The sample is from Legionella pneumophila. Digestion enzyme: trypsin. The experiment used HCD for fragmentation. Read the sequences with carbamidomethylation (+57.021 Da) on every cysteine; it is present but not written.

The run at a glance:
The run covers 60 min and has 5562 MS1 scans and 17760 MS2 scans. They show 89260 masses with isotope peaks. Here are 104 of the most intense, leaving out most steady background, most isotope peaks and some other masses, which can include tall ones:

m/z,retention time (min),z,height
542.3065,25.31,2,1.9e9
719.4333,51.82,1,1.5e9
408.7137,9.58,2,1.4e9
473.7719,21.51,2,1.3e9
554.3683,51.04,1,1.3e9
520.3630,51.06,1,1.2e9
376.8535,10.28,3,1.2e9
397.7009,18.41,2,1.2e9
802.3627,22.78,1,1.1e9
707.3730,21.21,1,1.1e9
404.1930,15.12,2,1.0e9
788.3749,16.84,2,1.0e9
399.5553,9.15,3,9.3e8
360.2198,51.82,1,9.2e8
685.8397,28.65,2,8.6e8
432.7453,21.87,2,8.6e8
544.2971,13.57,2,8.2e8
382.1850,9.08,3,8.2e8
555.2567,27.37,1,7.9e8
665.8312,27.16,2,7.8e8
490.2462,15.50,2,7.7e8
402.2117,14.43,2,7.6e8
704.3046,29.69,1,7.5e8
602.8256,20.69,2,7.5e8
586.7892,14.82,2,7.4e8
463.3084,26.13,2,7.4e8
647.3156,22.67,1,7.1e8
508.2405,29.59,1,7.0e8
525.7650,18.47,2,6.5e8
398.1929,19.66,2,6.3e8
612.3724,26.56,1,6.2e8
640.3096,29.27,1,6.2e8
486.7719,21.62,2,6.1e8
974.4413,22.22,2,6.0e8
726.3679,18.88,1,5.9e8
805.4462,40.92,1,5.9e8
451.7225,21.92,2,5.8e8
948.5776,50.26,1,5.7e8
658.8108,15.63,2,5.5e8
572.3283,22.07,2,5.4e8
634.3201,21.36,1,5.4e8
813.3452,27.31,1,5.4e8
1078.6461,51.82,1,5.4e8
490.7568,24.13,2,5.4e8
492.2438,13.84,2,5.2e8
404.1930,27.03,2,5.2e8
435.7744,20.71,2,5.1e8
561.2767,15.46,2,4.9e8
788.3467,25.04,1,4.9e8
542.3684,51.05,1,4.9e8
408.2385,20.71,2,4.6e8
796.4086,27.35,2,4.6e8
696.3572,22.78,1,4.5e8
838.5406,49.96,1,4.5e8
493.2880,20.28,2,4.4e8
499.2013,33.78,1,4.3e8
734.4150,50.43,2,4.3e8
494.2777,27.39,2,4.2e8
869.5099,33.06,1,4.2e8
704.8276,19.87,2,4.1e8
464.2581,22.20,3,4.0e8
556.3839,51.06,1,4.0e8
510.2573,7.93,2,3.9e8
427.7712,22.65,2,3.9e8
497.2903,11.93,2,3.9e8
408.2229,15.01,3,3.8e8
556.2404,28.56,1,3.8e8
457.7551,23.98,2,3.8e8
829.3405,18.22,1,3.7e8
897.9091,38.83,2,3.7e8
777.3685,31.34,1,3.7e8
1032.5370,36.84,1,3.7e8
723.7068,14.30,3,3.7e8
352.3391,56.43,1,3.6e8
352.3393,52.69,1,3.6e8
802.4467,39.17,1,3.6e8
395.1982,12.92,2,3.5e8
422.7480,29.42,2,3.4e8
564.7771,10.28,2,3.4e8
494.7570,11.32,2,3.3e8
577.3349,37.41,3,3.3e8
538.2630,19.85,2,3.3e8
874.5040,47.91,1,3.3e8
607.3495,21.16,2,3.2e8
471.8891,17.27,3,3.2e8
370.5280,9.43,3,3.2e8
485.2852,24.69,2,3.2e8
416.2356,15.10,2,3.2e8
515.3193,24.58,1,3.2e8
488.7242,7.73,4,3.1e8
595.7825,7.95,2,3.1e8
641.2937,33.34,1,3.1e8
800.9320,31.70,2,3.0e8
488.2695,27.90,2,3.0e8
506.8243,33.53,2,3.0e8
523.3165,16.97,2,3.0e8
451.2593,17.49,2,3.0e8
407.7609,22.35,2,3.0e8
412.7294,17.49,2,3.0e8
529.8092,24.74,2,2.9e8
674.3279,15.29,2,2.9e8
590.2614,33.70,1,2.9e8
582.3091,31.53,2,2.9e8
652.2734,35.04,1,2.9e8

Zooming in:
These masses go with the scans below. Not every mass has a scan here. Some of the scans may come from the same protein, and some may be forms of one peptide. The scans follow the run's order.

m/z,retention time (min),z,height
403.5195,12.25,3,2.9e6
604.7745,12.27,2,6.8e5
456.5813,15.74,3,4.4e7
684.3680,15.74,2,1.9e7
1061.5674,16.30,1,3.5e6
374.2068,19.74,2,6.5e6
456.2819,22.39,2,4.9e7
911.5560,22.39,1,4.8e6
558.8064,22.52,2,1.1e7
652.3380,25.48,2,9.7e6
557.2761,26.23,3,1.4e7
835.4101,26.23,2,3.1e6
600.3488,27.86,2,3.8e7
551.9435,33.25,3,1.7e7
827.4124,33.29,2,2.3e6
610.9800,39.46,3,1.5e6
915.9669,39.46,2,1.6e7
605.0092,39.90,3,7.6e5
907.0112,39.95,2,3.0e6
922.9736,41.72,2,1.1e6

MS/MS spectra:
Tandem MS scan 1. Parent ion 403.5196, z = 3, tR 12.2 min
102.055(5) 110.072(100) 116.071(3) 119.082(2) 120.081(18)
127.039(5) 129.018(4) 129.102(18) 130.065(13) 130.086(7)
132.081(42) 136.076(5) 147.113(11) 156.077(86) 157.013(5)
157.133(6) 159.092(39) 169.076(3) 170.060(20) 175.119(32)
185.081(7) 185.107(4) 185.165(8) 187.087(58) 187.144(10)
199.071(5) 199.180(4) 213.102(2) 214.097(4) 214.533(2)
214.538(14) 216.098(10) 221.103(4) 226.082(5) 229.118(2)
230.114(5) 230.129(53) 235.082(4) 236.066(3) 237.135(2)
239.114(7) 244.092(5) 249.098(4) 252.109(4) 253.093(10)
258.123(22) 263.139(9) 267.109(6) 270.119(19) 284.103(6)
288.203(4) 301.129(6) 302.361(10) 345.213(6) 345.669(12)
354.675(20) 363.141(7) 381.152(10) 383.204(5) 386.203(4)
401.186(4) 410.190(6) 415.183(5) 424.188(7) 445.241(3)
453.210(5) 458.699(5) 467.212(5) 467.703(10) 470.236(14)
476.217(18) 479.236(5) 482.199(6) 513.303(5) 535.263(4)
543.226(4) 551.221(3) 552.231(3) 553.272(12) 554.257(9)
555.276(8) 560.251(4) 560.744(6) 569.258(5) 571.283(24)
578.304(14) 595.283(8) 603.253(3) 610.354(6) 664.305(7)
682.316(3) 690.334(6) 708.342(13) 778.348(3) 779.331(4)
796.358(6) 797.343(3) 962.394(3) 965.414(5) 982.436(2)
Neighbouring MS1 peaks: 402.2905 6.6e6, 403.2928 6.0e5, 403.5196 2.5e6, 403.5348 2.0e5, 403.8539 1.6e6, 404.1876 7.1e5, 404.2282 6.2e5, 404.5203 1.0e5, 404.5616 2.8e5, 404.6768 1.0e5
Sequences that fit:
  AWNEHTSINH - 0.99
Annotated peaks: 156.08: y1, 270.12: y2, 383.20: y3, 470.24: y4, 571.28: y5, 708.34: y6, 354.68: y6^2+, 476.22: y8^2+, 569.26: y9^2+, 258.12: b2, 252.11: y2-18, 253.09: y2-17, 453.21: y4-17, 553.27: y5-18, 554.26: y5-17, 690.33: y6-18, 345.67: y6-18^2+, 410.19: y7-18^2+, 467.21: y8-18^2+, 467.70: y8-17^2+, 560.25: y9-18^2+, 560.74: y9-17^2+, 230.13: a2, 216.10: NE-28 internal, 221.10: HT-18 internal, 226.08: NE-18 internal, 239.11: HT internal, 244.09: NE internal, 249.10: EH-18 internal, 267.11: EH internal, 301.13: WN internal, 363.14: NEH-18 internal, 381.15: NEH internal, 482.20: NEHT internal, 102.06: imm. E, 110.07: imm. H, 159.09: imm. W

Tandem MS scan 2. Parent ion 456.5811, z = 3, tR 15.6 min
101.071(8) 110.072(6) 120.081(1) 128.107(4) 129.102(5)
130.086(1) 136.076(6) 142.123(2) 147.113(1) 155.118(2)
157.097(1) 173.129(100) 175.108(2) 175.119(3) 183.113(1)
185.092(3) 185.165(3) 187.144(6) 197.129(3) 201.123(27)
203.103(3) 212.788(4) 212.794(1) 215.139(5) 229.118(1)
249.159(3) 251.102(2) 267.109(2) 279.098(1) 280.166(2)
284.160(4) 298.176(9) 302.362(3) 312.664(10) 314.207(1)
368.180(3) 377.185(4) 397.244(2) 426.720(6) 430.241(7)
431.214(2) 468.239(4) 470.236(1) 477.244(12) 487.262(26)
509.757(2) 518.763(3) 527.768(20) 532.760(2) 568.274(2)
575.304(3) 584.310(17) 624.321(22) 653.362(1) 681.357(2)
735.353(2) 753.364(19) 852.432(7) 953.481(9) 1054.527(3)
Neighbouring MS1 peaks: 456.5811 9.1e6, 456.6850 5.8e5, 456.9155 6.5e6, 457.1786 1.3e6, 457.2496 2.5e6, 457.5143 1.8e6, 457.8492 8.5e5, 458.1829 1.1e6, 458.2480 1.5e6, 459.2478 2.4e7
Sequences that fit:
  TVITTVEHGPASR - 0.99
Annotated peaks: 175.12: y1, 430.24: y4, 487.26: y5, 624.32: y6, 312.66: y6^2+, 753.36: y7, 377.19: y7^2+, 852.43: y8, 426.72: y8^2+, 953.48: y9, 477.24: y9^2+, 1054.53: y10, 527.77: y10^2+, 584.31: y11^2+, 201.12: b2, 314.21: b3, 470.24: y5-17, 735.35: y7-18, 368.18: y7-18^2+, 468.24: y9-18^2+, 518.76: y10-18^2+, 575.30: y11-18^2+, 183.11: b2-18, 397.24: b4-18, 173.13: a2, 175.11: TT-28 internal, 185.09: TT-18 internal, 187.14: IT-28 internal, 197.13: IT-18 internal, 203.10: TT internal, 215.14: IT internal, 229.12: VE internal, 267.11: EH internal, 431.21: TTVE internal, 110.07: imm. H

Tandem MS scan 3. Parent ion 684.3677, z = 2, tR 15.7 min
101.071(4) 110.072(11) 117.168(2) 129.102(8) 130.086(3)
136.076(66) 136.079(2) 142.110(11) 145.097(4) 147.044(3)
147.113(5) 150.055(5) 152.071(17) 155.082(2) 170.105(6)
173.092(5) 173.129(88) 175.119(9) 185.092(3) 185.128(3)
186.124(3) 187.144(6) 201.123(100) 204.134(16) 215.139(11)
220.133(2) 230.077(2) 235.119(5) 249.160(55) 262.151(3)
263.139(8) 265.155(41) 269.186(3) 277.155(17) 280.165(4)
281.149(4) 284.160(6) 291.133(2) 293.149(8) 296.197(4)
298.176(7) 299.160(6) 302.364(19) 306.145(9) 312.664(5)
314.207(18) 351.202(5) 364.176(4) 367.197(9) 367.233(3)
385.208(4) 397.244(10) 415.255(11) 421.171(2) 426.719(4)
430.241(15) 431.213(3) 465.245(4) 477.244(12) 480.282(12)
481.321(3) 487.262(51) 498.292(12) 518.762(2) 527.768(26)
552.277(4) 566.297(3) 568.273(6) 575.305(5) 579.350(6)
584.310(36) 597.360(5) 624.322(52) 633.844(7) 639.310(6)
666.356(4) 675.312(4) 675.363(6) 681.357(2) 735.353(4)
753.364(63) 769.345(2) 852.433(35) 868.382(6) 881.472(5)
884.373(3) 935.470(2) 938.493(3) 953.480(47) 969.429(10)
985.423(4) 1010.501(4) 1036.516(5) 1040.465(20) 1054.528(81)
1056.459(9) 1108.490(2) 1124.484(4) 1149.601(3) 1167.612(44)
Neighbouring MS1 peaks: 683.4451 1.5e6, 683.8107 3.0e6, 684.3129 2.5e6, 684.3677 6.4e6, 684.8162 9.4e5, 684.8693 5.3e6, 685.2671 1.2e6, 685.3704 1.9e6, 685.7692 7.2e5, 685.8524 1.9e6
Same neutral mass as scan 2, in a different charge state and at about the same time. Shared peaks include scan 2's y7, y8, y8^2+, y9, y9^2+, y10, y10^2+ and y11^2+.
Sequences that fit:
  TVITTVEHGPASR - 0.99
Annotated peaks: 175.12: y1, 262.15: y2, 430.24: y4, 487.26: y5, 624.32: y6, 312.66: y6^2+, 753.36: y7, 852.43: y8, 426.72: y8^2+, 953.48: y9, 477.24: y9^2+, 1054.53: y10, 527.77: y10^2+, 1167.61: y11, 584.31: y11^2+, 633.84: y12^2+, 201.12: b2, 314.21: b3, 415.26: b4, 881.47: b8, 938.49: b9, 735.35: y7-18, 935.47: y9-18, 1036.52: y10-18, 518.76: y10-18^2+, 1149.60: y11-18, 575.31: y11-18^2+, 296.20: b3-18, 397.24: b4-18, 498.29: b5-18, 597.36: b6-18, 173.13: a2, 675.36: precursor-18^2+, 155.08: GP internal, 187.14: IT-28 internal, 215.14: IT internal, 431.21: TTVE internal, 110.07: imm. H

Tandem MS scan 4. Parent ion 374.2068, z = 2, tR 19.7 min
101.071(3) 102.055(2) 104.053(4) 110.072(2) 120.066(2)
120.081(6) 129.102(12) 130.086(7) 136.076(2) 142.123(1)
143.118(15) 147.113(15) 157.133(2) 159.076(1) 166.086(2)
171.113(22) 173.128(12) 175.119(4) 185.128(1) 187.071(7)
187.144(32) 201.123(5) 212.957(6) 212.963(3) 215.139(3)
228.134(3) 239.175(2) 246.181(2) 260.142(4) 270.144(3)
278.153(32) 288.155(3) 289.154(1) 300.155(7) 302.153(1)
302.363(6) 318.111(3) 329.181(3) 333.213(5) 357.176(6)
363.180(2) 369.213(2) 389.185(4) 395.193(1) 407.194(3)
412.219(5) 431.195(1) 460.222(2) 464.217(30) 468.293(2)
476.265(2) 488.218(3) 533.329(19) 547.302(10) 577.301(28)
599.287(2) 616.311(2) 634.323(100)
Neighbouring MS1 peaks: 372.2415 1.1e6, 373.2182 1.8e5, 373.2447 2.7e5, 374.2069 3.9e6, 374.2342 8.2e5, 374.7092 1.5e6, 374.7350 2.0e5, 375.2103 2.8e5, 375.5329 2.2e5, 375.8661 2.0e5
Sequences that fit:
  LGLGEMK - 0.99
Annotated peaks: 147.11: y1, 278.15: y2, 407.19: y3, 464.22: y4, 577.30: y5, 289.15: y5^2+, 634.32: y6, 171.11: b2, 129.10: y1-18, 130.09: y1-17, 260.14: y2-18, 389.19: y3-18, 616.31: y6-18, 143.12: a2, 159.08: GE-28 internal, 187.07: GE internal, 228.13: GLG internal, 300.16: LGE internal, 318.11: GEM internal, 357.18: GLGE internal, 431.20: LGEM internal, 102.06: imm. E, 104.05: imm. M

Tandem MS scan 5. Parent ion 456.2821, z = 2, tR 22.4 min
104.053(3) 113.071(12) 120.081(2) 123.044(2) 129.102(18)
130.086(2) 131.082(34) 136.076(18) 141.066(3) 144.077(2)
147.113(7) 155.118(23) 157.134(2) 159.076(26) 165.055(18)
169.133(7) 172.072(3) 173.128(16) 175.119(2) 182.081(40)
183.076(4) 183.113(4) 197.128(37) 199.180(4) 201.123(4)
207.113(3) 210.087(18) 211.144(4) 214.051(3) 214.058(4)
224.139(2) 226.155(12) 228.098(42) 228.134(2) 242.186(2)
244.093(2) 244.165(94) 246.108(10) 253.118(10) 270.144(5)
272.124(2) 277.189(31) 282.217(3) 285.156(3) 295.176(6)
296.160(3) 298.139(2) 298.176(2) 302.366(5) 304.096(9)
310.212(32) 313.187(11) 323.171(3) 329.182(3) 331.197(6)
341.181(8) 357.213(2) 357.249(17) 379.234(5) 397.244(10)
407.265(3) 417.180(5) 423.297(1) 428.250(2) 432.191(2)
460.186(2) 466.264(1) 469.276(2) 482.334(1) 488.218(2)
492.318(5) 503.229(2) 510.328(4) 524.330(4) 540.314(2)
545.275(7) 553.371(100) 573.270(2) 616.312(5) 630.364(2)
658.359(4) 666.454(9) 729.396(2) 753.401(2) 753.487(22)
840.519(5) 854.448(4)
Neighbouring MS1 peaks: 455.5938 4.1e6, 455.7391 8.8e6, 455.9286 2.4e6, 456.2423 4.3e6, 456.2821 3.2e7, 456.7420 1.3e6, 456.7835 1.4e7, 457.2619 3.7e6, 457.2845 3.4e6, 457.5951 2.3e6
Sequences that fit:
  ASSIPVIPK - 0.99
Annotated peaks: 147.11: y1, 244.17: y2, 357.25: y3, 553.37: y5, 277.19: y5^2+, 666.45: y6, 753.49: y7, 840.52: y8, 159.08: b2, 246.11: b3, 129.10: y1-18, 130.09: y1-17, 226.16: y2-18, 141.07: b2-18, 228.10: b3-18, 341.18: b4-18, 131.08: a2, 169.13: PV-28 internal, 173.13: SI-28 internal, 183.11: SI-18 internal, 197.13: PV internal, 201.12: SI internal, 211.14: IP internal, 298.18: SIP internal, 310.21: IPV internal, 397.24: SIPV internal, 407.27: PVIP internal, 423.30: IPVI internal
Likely co-fragmented peptide: NGIIITNDHVIR/3 at m/z 455.59, with 172.07: b2, 175.12: y1, 285.16: b3, 524.33: y4, 753.40: y6, 854.45: y7

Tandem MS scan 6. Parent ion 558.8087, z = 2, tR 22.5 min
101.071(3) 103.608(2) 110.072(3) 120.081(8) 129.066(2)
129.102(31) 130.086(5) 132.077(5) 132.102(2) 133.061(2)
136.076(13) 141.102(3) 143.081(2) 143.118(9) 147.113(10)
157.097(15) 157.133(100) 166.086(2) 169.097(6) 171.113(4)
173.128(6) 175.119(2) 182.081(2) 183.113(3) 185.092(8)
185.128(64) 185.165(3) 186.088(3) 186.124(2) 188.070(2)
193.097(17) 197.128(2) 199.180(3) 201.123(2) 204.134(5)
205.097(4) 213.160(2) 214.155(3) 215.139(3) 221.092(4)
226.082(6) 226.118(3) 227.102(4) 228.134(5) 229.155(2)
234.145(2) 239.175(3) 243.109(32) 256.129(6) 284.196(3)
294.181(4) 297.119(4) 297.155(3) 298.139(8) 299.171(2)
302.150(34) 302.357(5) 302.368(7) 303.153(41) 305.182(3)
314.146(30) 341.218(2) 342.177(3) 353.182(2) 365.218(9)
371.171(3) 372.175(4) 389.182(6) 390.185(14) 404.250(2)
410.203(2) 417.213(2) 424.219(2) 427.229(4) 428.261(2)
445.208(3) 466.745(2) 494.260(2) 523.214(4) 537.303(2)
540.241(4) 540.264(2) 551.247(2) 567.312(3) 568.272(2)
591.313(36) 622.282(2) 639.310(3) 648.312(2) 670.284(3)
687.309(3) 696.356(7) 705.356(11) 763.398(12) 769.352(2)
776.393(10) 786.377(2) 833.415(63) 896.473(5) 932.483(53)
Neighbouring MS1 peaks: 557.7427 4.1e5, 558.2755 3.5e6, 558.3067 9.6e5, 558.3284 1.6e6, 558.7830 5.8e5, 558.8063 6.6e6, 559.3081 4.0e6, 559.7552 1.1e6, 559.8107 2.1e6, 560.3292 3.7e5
Sequences that fit:
  AIVGANPEAFK - 0.99
Annotated peaks: 147.11: y1, 294.18: y2, 365.22: y3, 494.26: y4, 591.31: y5, 705.36: y6, 353.18: y6^2+, 776.39: y7, 833.42: y8, 417.21: y8^2+, 932.48: y9, 466.75: y9^2+, 185.13: b2, 284.20: b3, 341.22: b4, 129.10: y1-18, 130.09: y1-17, 157.13: a2, 101.07: GA-28 internal, 129.07: GA internal, 157.10: VG internal, 185.17: IV-28 internal, 186.09: AN internal, 213.16: IV internal, 227.10: PE internal, 228.13: VGA internal, 243.11: GAN internal, 298.14: PEA internal, 342.18: VGAN internal, 445.21: PEAF internal, 120.08: imm. F

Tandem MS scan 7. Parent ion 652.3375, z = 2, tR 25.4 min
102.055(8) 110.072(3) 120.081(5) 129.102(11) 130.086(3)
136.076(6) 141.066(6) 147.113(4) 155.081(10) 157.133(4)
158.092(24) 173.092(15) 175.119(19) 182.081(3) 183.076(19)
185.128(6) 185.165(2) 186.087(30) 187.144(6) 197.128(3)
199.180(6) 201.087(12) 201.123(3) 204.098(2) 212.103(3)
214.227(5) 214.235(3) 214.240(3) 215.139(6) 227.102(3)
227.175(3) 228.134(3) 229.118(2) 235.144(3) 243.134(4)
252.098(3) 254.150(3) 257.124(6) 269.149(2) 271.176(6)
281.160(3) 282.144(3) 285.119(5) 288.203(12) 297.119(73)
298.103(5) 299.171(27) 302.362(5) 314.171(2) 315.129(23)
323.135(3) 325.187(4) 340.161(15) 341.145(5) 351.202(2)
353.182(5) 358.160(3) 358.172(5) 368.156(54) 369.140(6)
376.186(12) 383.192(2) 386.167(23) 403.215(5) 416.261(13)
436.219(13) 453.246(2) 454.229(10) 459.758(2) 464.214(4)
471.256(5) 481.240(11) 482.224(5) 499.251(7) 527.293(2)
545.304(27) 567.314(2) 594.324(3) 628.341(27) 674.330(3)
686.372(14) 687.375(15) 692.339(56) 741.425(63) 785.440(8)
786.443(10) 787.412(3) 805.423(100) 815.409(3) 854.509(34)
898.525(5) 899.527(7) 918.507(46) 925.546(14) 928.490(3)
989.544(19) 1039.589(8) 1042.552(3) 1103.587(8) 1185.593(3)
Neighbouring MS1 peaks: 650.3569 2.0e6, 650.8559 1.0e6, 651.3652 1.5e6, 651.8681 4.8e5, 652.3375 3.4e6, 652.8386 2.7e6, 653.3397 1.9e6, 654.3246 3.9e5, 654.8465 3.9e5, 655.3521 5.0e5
Sequences that fit:
  EANALLM[Oxidation]EQLR - 0.99
Annotated peaks: 175.12: y1, 288.20: y2, 416.26: y3, 545.30: y4, 692.34: y5, 805.42: y6, 403.22: y6^2+, 918.51: y7, 459.76: y7^2+, 989.54: y8, 1103.59: y9, 201.09: b2, 315.13: b3, 386.17: b4, 499.25: b5, 158.09: y1-17, 271.18: y2-17, 527.29: y4-18, 628.34: y5-64, 674.33: y5-18, 741.43: y6-64, 787.41: y6-18, 854.51: y7-64, 925.55: y8-64, 1039.59: y9-64, 183.08: b2-18, 297.12: b3-18, 298.10: b3-17, 368.16: b4-18, 369.14: b4-17, 481.24: b5-18, 482.22: b5-17, 594.32: b6-18, 102.06: a1, 173.09: a2, 358.17: a4, 471.26: a5, 157.13: AL-28 internal, 185.13: AL internal, 186.09: AN internal, 199.18: LL-28 internal, 227.18: LL internal, 257.12: ANA internal, 299.17: NAL internal

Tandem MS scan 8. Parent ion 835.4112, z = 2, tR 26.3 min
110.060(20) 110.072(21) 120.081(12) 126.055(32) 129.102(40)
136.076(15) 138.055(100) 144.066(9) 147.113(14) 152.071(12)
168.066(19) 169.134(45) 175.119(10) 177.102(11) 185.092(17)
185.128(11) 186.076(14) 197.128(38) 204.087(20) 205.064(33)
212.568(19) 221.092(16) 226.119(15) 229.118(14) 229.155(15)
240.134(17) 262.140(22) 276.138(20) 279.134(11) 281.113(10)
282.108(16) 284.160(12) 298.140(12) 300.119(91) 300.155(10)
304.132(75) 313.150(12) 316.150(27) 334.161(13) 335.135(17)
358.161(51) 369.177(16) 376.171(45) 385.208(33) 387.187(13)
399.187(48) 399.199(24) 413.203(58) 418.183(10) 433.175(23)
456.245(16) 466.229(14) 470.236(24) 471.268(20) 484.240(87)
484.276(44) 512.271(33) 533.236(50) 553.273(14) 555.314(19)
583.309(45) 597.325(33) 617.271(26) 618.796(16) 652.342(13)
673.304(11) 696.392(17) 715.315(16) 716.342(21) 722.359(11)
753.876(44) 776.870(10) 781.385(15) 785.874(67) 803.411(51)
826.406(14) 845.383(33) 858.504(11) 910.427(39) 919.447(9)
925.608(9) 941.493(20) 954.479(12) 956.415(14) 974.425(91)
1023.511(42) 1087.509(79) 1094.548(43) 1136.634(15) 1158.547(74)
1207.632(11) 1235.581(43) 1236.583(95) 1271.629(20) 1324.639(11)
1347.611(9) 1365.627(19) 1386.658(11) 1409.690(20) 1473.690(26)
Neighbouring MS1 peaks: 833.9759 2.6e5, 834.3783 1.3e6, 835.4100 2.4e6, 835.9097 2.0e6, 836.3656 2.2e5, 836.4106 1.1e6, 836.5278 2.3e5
Sequences that fit:
  VPSDLAIEEVM[Oxidation]AHDK - 0.99
Annotated peaks: 147.11: y1, 262.14: y2, 399.20: y3, 470.24: y4, 617.27: y5, 716.34: y6, 845.38: y7, 974.43: y8, 1087.51: y9, 1158.55: y10, 1386.66: y12, 1473.69: y13, 785.87: y14^2+, 197.13: b2, 284.16: b3, 399.19: b4, 512.27: b5, 583.31: b6, 696.39: b7, 954.48: b9, 1271.63: b12, 129.10: y1-18, 553.27: y5-64, 652.34: y6-64, 781.39: y7-64, 910.43: y8-64, 956.42: y8-18, 1023.51: y9-64, 1094.55: y10-64, 1207.63: y11-64, 1409.69: y13-64, 753.88: y14-64^2+, 776.87: y14-18^2+, 169.13: a2, 484.28: a5, 555.31: a6, 803.41: precursor-64^2+, 826.41: precursor-18^2+, 282.11: PSD-18 internal, 298.14: SDL-18 internal, 300.12: PSD internal, 300.16: DLA internal, 316.15: SDL internal, 358.16: EEV internal, 387.19: SDLA internal, 413.20: PSDL internal, 484.24: PSDLA internal, 597.33: PSDLAI internal, 110.07: imm. H

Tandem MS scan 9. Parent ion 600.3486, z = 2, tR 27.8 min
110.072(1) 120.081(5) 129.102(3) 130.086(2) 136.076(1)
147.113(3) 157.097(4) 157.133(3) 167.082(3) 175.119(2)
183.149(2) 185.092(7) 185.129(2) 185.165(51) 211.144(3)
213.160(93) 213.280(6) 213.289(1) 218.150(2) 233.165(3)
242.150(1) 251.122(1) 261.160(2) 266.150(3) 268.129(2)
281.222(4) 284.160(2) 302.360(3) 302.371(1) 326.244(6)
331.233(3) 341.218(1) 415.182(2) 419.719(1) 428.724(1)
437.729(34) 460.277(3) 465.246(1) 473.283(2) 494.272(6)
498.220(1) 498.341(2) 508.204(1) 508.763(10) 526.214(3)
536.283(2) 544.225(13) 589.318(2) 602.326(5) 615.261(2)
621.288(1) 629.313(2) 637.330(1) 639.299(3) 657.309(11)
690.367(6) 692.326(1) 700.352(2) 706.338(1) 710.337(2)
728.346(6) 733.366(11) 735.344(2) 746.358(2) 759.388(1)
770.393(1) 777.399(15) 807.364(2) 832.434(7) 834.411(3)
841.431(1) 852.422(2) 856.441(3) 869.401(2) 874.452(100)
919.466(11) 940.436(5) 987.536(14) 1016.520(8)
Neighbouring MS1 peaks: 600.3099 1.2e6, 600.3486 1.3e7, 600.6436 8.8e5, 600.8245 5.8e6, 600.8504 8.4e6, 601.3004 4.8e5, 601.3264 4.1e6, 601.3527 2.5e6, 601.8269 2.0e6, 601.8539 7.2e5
Sequences that fit:
  LVIPSTEEIAK - 0.99
Annotated peaks: 147.11: y1, 218.15: y2, 331.23: y3, 460.28: y4, 589.32: y5, 690.37: y6, 777.40: y7, 874.45: y8, 437.73: y8^2+, 987.54: y9, 494.27: y9^2+, 213.16: b2, 326.24: b3, 129.10: y1-18, 130.09: y1-17, 759.39: y7-18, 856.44: y8-18, 428.72: y8-18^2+, 185.17: a2, 157.10: PS-28 internal, 157.13: IA-28 internal, 167.08: PS-18 internal, 183.15: IP-28 internal, 185.09: PS internal, 185.13: IA internal, 211.14: IP internal, 415.18: PSTE internal, 544.23: PSTEE internal, 657.31: PSTEEI internal

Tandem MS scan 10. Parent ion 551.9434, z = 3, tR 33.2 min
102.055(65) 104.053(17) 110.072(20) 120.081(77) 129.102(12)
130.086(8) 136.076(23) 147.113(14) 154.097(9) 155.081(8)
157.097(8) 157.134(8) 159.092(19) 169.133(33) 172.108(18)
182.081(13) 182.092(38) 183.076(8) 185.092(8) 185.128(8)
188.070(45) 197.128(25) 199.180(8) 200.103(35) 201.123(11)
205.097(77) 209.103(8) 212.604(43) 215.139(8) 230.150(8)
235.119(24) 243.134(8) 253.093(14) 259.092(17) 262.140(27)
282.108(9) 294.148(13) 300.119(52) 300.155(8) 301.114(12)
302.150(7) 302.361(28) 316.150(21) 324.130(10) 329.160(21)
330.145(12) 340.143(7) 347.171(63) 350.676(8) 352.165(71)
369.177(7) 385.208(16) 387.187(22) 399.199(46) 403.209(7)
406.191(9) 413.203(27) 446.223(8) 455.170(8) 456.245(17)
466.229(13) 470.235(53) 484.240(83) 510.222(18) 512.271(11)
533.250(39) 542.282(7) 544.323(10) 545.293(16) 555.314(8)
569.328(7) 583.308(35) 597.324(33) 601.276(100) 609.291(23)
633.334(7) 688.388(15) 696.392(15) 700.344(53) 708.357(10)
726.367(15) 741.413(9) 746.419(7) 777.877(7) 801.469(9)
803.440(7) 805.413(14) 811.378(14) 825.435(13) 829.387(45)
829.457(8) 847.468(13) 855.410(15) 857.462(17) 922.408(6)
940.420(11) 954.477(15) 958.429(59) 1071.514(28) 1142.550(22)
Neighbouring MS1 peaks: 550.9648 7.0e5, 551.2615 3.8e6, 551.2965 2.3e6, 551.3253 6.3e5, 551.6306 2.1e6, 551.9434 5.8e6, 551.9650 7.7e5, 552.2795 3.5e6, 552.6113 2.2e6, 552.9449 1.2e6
Against scan 8, the neutral mass is about 16.00 Da lighter. Recurring here: scan 8's b5, b6, b7, b9, y1, y2, y3 and y4. Shifted by that mass: that scan's y5 to 601.28, y6 to 700.34, y7 to 829.39, y8 to 958.43, y9 to 1071.51.
Sequences that fit:
  VPSDLAIEEVMAHDK - 0.99
Annotated peaks: 147.11: y1, 262.14: y2, 399.20: y3, 200.10: y3^2+, 470.24: y4, 601.28: y5, 700.34: y6, 350.68: y6^2+, 829.39: y7, 958.43: y8, 1071.51: y9, 1142.55: y10, 777.88: y14^2+, 197.13: b2, 512.27: b5, 583.31: b6, 696.39: b7, 825.44: b8, 954.48: b9, 129.10: y1-18, 130.09: y1-17, 811.38: y7-18, 406.19: y7-18^2+, 940.42: y8-18, 169.13: a2, 555.31: a6, 282.11: PSD-18 internal, 300.12: PSD internal, 300.16: DLA internal, 316.15: SDL internal, 324.13: AHD internal, 340.14: MAH internal, 387.19: SDLA internal, 413.20: PSDL internal, 455.17: MAHD internal, 484.24: PSDLA internal, 597.32: PSDLAI internal, 102.06: imm. E, 104.05: imm. M, 110.07: imm. H

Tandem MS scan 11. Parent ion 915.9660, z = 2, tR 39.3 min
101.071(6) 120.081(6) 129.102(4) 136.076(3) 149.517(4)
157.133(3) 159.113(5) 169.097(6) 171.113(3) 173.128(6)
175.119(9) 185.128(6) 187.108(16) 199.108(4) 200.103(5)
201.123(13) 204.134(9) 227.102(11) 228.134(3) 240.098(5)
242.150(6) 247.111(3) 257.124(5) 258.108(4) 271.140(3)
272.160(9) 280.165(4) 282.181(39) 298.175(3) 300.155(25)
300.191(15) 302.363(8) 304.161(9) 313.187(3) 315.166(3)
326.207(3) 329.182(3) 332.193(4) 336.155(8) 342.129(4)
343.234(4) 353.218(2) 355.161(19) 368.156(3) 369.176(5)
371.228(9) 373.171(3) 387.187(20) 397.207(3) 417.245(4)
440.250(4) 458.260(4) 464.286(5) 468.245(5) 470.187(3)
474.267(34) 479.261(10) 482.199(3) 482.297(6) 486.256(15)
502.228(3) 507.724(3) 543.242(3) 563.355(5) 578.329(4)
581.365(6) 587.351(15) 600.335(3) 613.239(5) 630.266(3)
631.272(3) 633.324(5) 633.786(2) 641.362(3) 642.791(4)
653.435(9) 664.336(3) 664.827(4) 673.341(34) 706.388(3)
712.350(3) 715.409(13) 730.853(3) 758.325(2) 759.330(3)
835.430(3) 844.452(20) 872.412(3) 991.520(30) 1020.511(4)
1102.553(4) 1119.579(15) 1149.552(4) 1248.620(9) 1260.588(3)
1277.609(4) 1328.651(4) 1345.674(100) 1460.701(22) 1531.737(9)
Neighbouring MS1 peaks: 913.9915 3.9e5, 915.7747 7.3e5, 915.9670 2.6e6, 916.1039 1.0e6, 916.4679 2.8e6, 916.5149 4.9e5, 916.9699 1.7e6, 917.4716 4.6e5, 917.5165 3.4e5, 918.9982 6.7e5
Sequences that fit:
  VSLADPEQFEQIGLER - 0.99
Annotated peaks: 175.12: y1, 304.16: y2, 417.25: y3, 474.27: y4, 587.35: y5, 715.41: y6, 844.45: y7, 991.52: y8, 1119.58: y9, 1248.62: y10, 1345.67: y11, 673.34: y11^2+, 1460.70: y12, 730.85: y12^2+, 1531.74: y13, 187.11: b2, 300.19: b3, 371.23: b4, 486.26: b5, 712.35: b7, 1102.55: y9-17, 1328.65: y11-17, 664.34: y11-18^2+, 664.83: y11-17^2+, 169.10: b2-18, 282.18: b3-18, 353.22: b4-18, 468.25: b5-18, 159.11: a2, 343.23: a4, 458.26: a5, 157.13: LA-28 internal, 171.11: IG internal, 173.13: SL-28 internal, 185.13: LA internal, 199.11: PE-28 internal, 201.12: SL internal, 227.10: PE internal, 240.10: EQ-18 internal, 242.15: QI internal, 258.11: EQ internal, 272.16: SLA internal, 300.16: LAD internal, 342.13: DPE internal, 355.16: PEQ internal, 387.19: SLAD internal, 397.21: LADP internal, 470.19: DPEQ internal, 502.23: PEQF internal, 631.27: PEQFE internal, 759.33: PEQFEQ internal, 101.07: imm. Q, 120.08: imm. F

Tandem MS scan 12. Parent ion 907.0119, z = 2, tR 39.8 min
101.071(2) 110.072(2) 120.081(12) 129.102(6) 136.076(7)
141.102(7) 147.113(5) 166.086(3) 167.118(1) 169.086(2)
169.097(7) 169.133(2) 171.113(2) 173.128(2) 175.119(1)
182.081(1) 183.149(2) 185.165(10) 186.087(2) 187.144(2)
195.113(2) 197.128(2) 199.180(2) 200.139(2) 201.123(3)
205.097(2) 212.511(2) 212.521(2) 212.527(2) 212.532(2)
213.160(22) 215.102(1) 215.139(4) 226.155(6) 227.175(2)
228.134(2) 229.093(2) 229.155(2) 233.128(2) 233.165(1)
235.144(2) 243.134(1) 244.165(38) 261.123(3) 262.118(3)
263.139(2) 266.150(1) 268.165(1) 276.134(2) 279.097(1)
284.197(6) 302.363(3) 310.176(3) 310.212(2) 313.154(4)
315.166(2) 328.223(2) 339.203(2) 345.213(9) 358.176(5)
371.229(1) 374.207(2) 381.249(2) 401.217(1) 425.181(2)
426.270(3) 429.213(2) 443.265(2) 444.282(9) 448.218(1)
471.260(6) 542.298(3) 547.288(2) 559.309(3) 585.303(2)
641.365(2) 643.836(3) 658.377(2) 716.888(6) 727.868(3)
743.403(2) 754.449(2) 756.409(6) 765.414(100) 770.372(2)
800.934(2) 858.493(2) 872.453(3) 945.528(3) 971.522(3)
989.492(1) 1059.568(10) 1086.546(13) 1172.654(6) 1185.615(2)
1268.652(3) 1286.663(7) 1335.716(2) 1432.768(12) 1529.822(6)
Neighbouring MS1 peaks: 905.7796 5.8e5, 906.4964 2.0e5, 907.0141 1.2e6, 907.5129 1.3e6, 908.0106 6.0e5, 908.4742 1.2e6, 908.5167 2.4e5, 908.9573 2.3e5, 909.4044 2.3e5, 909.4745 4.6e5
Sequences that fit:
  VLAPPYINSSIVDVTPK - 0.99
Annotated peaks: 147.11: y1, 244.17: y2, 345.21: y3, 444.28: y4, 559.31: y5, 658.38: y6, 858.49: y8, 945.53: y9, 1059.57: y10, 1172.65: y11, 1335.72: y12, 1432.77: y13, 716.89: y13^2+, 1529.82: y14, 765.41: y14^2+, 800.93: y15^2+, 213.16: b2, 284.20: b3, 381.25: b4, 641.37: b6, 754.45: b7, 129.10: y1-18, 226.16: y2-18, 426.27: y4-18, 756.41: y14-18^2+, 185.17: a2, 141.10: AP-28 internal, 167.12: PP-28 internal, 169.10: AP internal, 173.13: SI-28 internal, 195.11: PP internal, 200.14: IN-28 internal, 201.12: SI internal, 215.10: VD internal, 228.13: IN internal, 233.13: PY-28 internal, 261.12: PY internal, 266.15: APP internal, 315.17: INS internal, 358.18: PPY internal, 374.21: PYI internal, 429.21: APPY internal, 471.26: PPYI internal, 585.30: PPYIN internal, 136.08: imm. Y

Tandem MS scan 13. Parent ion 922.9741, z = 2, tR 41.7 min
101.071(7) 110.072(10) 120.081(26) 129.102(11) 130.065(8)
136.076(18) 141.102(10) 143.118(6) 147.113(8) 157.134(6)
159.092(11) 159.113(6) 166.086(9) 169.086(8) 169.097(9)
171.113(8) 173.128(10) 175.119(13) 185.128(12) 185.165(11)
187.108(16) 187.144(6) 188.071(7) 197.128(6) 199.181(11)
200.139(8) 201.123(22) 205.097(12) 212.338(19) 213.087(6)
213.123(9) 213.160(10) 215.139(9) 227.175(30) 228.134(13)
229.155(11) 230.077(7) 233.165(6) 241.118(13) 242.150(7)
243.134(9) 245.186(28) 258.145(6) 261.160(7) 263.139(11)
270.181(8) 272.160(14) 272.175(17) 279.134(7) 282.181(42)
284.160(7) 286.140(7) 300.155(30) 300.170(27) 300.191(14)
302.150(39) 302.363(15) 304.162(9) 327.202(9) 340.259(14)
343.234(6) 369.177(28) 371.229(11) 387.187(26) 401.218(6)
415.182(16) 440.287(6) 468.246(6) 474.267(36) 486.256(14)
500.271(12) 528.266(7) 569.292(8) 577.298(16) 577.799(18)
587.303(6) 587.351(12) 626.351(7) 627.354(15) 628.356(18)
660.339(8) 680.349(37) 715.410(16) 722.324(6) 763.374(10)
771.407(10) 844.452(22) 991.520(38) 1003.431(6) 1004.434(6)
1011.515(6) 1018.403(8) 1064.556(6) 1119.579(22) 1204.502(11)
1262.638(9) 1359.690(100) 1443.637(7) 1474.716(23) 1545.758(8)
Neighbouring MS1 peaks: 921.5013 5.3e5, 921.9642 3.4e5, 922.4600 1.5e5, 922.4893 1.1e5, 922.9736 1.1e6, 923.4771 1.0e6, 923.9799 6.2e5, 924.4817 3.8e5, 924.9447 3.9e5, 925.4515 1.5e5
Against scan 11, this peptide measures about 14.02 Da heavier. Recurring here: that scan's y1, y2, y4, y5, y6, y7, y8 and y9. Moved by the same mass, divided by the ion's charge: that scan's y10 to 1262.64, y11 to 1359.69, y11^2+ to 680.35, y12 to 1474.72, y13 to 1545.76.
Sequences that fit:
  VSLADPE[Methyl]QFEQIGLER - 0.90
Annotated peaks: 175.12: y1, 304.16: y2, 474.27: y4, 587.35: y5, 715.41: y6, 844.45: y7, 991.52: y8, 1119.58: y9, 1262.64: y10, 1359.69: y11, 680.35: y11^2+, 1474.72: y12, 1545.76: y13, 187.11: b2, 300.19: b3, 371.23: b4, 486.26: b5, 169.10: b2-18, 282.18: b3-18, 468.25: b5-18, 159.11: a2, 343.23: a4, 272.16: SLA internal, 300.16: LAD internal, 369.18: PE[Methyl]Q internal, 387.19: SLAD internal, 101.07: imm. Q, 120.08: imm. F

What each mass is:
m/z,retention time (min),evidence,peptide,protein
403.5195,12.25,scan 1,AWNEHTSINH,Pilus assembly protein FimV (A0AAN5PFT1)
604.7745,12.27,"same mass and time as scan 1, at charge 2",AWNEHTSINH,Pilus assembly protein FimV (A0AAN5PFT1)
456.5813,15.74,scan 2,TVITTVEHGPASR,Pilus assembly protein FimV (A0AAN5PFT1)
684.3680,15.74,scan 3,TVITTVEHGPASR,Pilus assembly protein FimV (A0AAN5PFT1)
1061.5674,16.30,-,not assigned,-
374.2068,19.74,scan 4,LGLGEMK,Pilus assembly protein FimV (A0AAN5PFT1)
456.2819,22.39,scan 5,ASSIPVIPK,Pilus assembly protein FimV (A0AAN5PFT1)
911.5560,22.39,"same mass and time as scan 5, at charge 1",ASSIPVIPK,Pilus assembly protein FimV (A0AAN5PFT1)
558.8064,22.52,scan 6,AIVGANPEAFK,Pilus assembly protein FimV (A0AAN5PFT1)
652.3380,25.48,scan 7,EANALLM[Oxidation]EQLR,Pilus assembly protein FimV (A0AAN5PFT1)
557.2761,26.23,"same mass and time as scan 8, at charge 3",VPSDLAIEEVM[Oxidation]AHDK,Pilus assembly protein FimV (A0AAN5PFT1)
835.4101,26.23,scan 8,VPSDLAIEEVM[Oxidation]AHDK,Pilus assembly protein FimV (A0AAN5PFT1)
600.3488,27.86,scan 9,LVIPSTEEIAK,Pilus assembly protein FimV (A0AAN5PFT1)
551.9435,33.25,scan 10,VPSDLAIEEVMAHDK,Pilus assembly protein FimV (A0AAN5PFT1)
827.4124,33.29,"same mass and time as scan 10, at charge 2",VPSDLAIEEVMAHDK,Pilus assembly protein FimV (A0AAN5PFT1)
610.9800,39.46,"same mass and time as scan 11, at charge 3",VSLADPEQFEQIGLER,Pilus assembly protein FimV (A0AAN5PFT1)
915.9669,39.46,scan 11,VSLADPEQFEQIGLER,Pilus assembly protein FimV (A0AAN5PFT1)
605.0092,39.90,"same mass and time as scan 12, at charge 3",VLAPPYINSSIVDVTPK,Pilus assembly protein FimV (A0AAN5PFT1)
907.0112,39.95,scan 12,VLAPPYINSSIVDVTPK,Pilus assembly protein FimV (A0AAN5PFT1)
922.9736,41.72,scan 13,VSLADPE[Methyl]QFEQIGLER,Pilus assembly protein FimV (A0AAN5PFT1)

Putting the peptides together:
- Scans 1, 2, 3, 4, 5, 6, 7, 8, 9, 10, 11, 12 and 13: 10 peptides of Pilus assembly protein FimV (JBJ86_02165, A0AAN5PFT1). These scans cover residues 22-28, 56-71, 162-174, 212-222, 235-287, 291-299 and 363-373 of its 813 residues.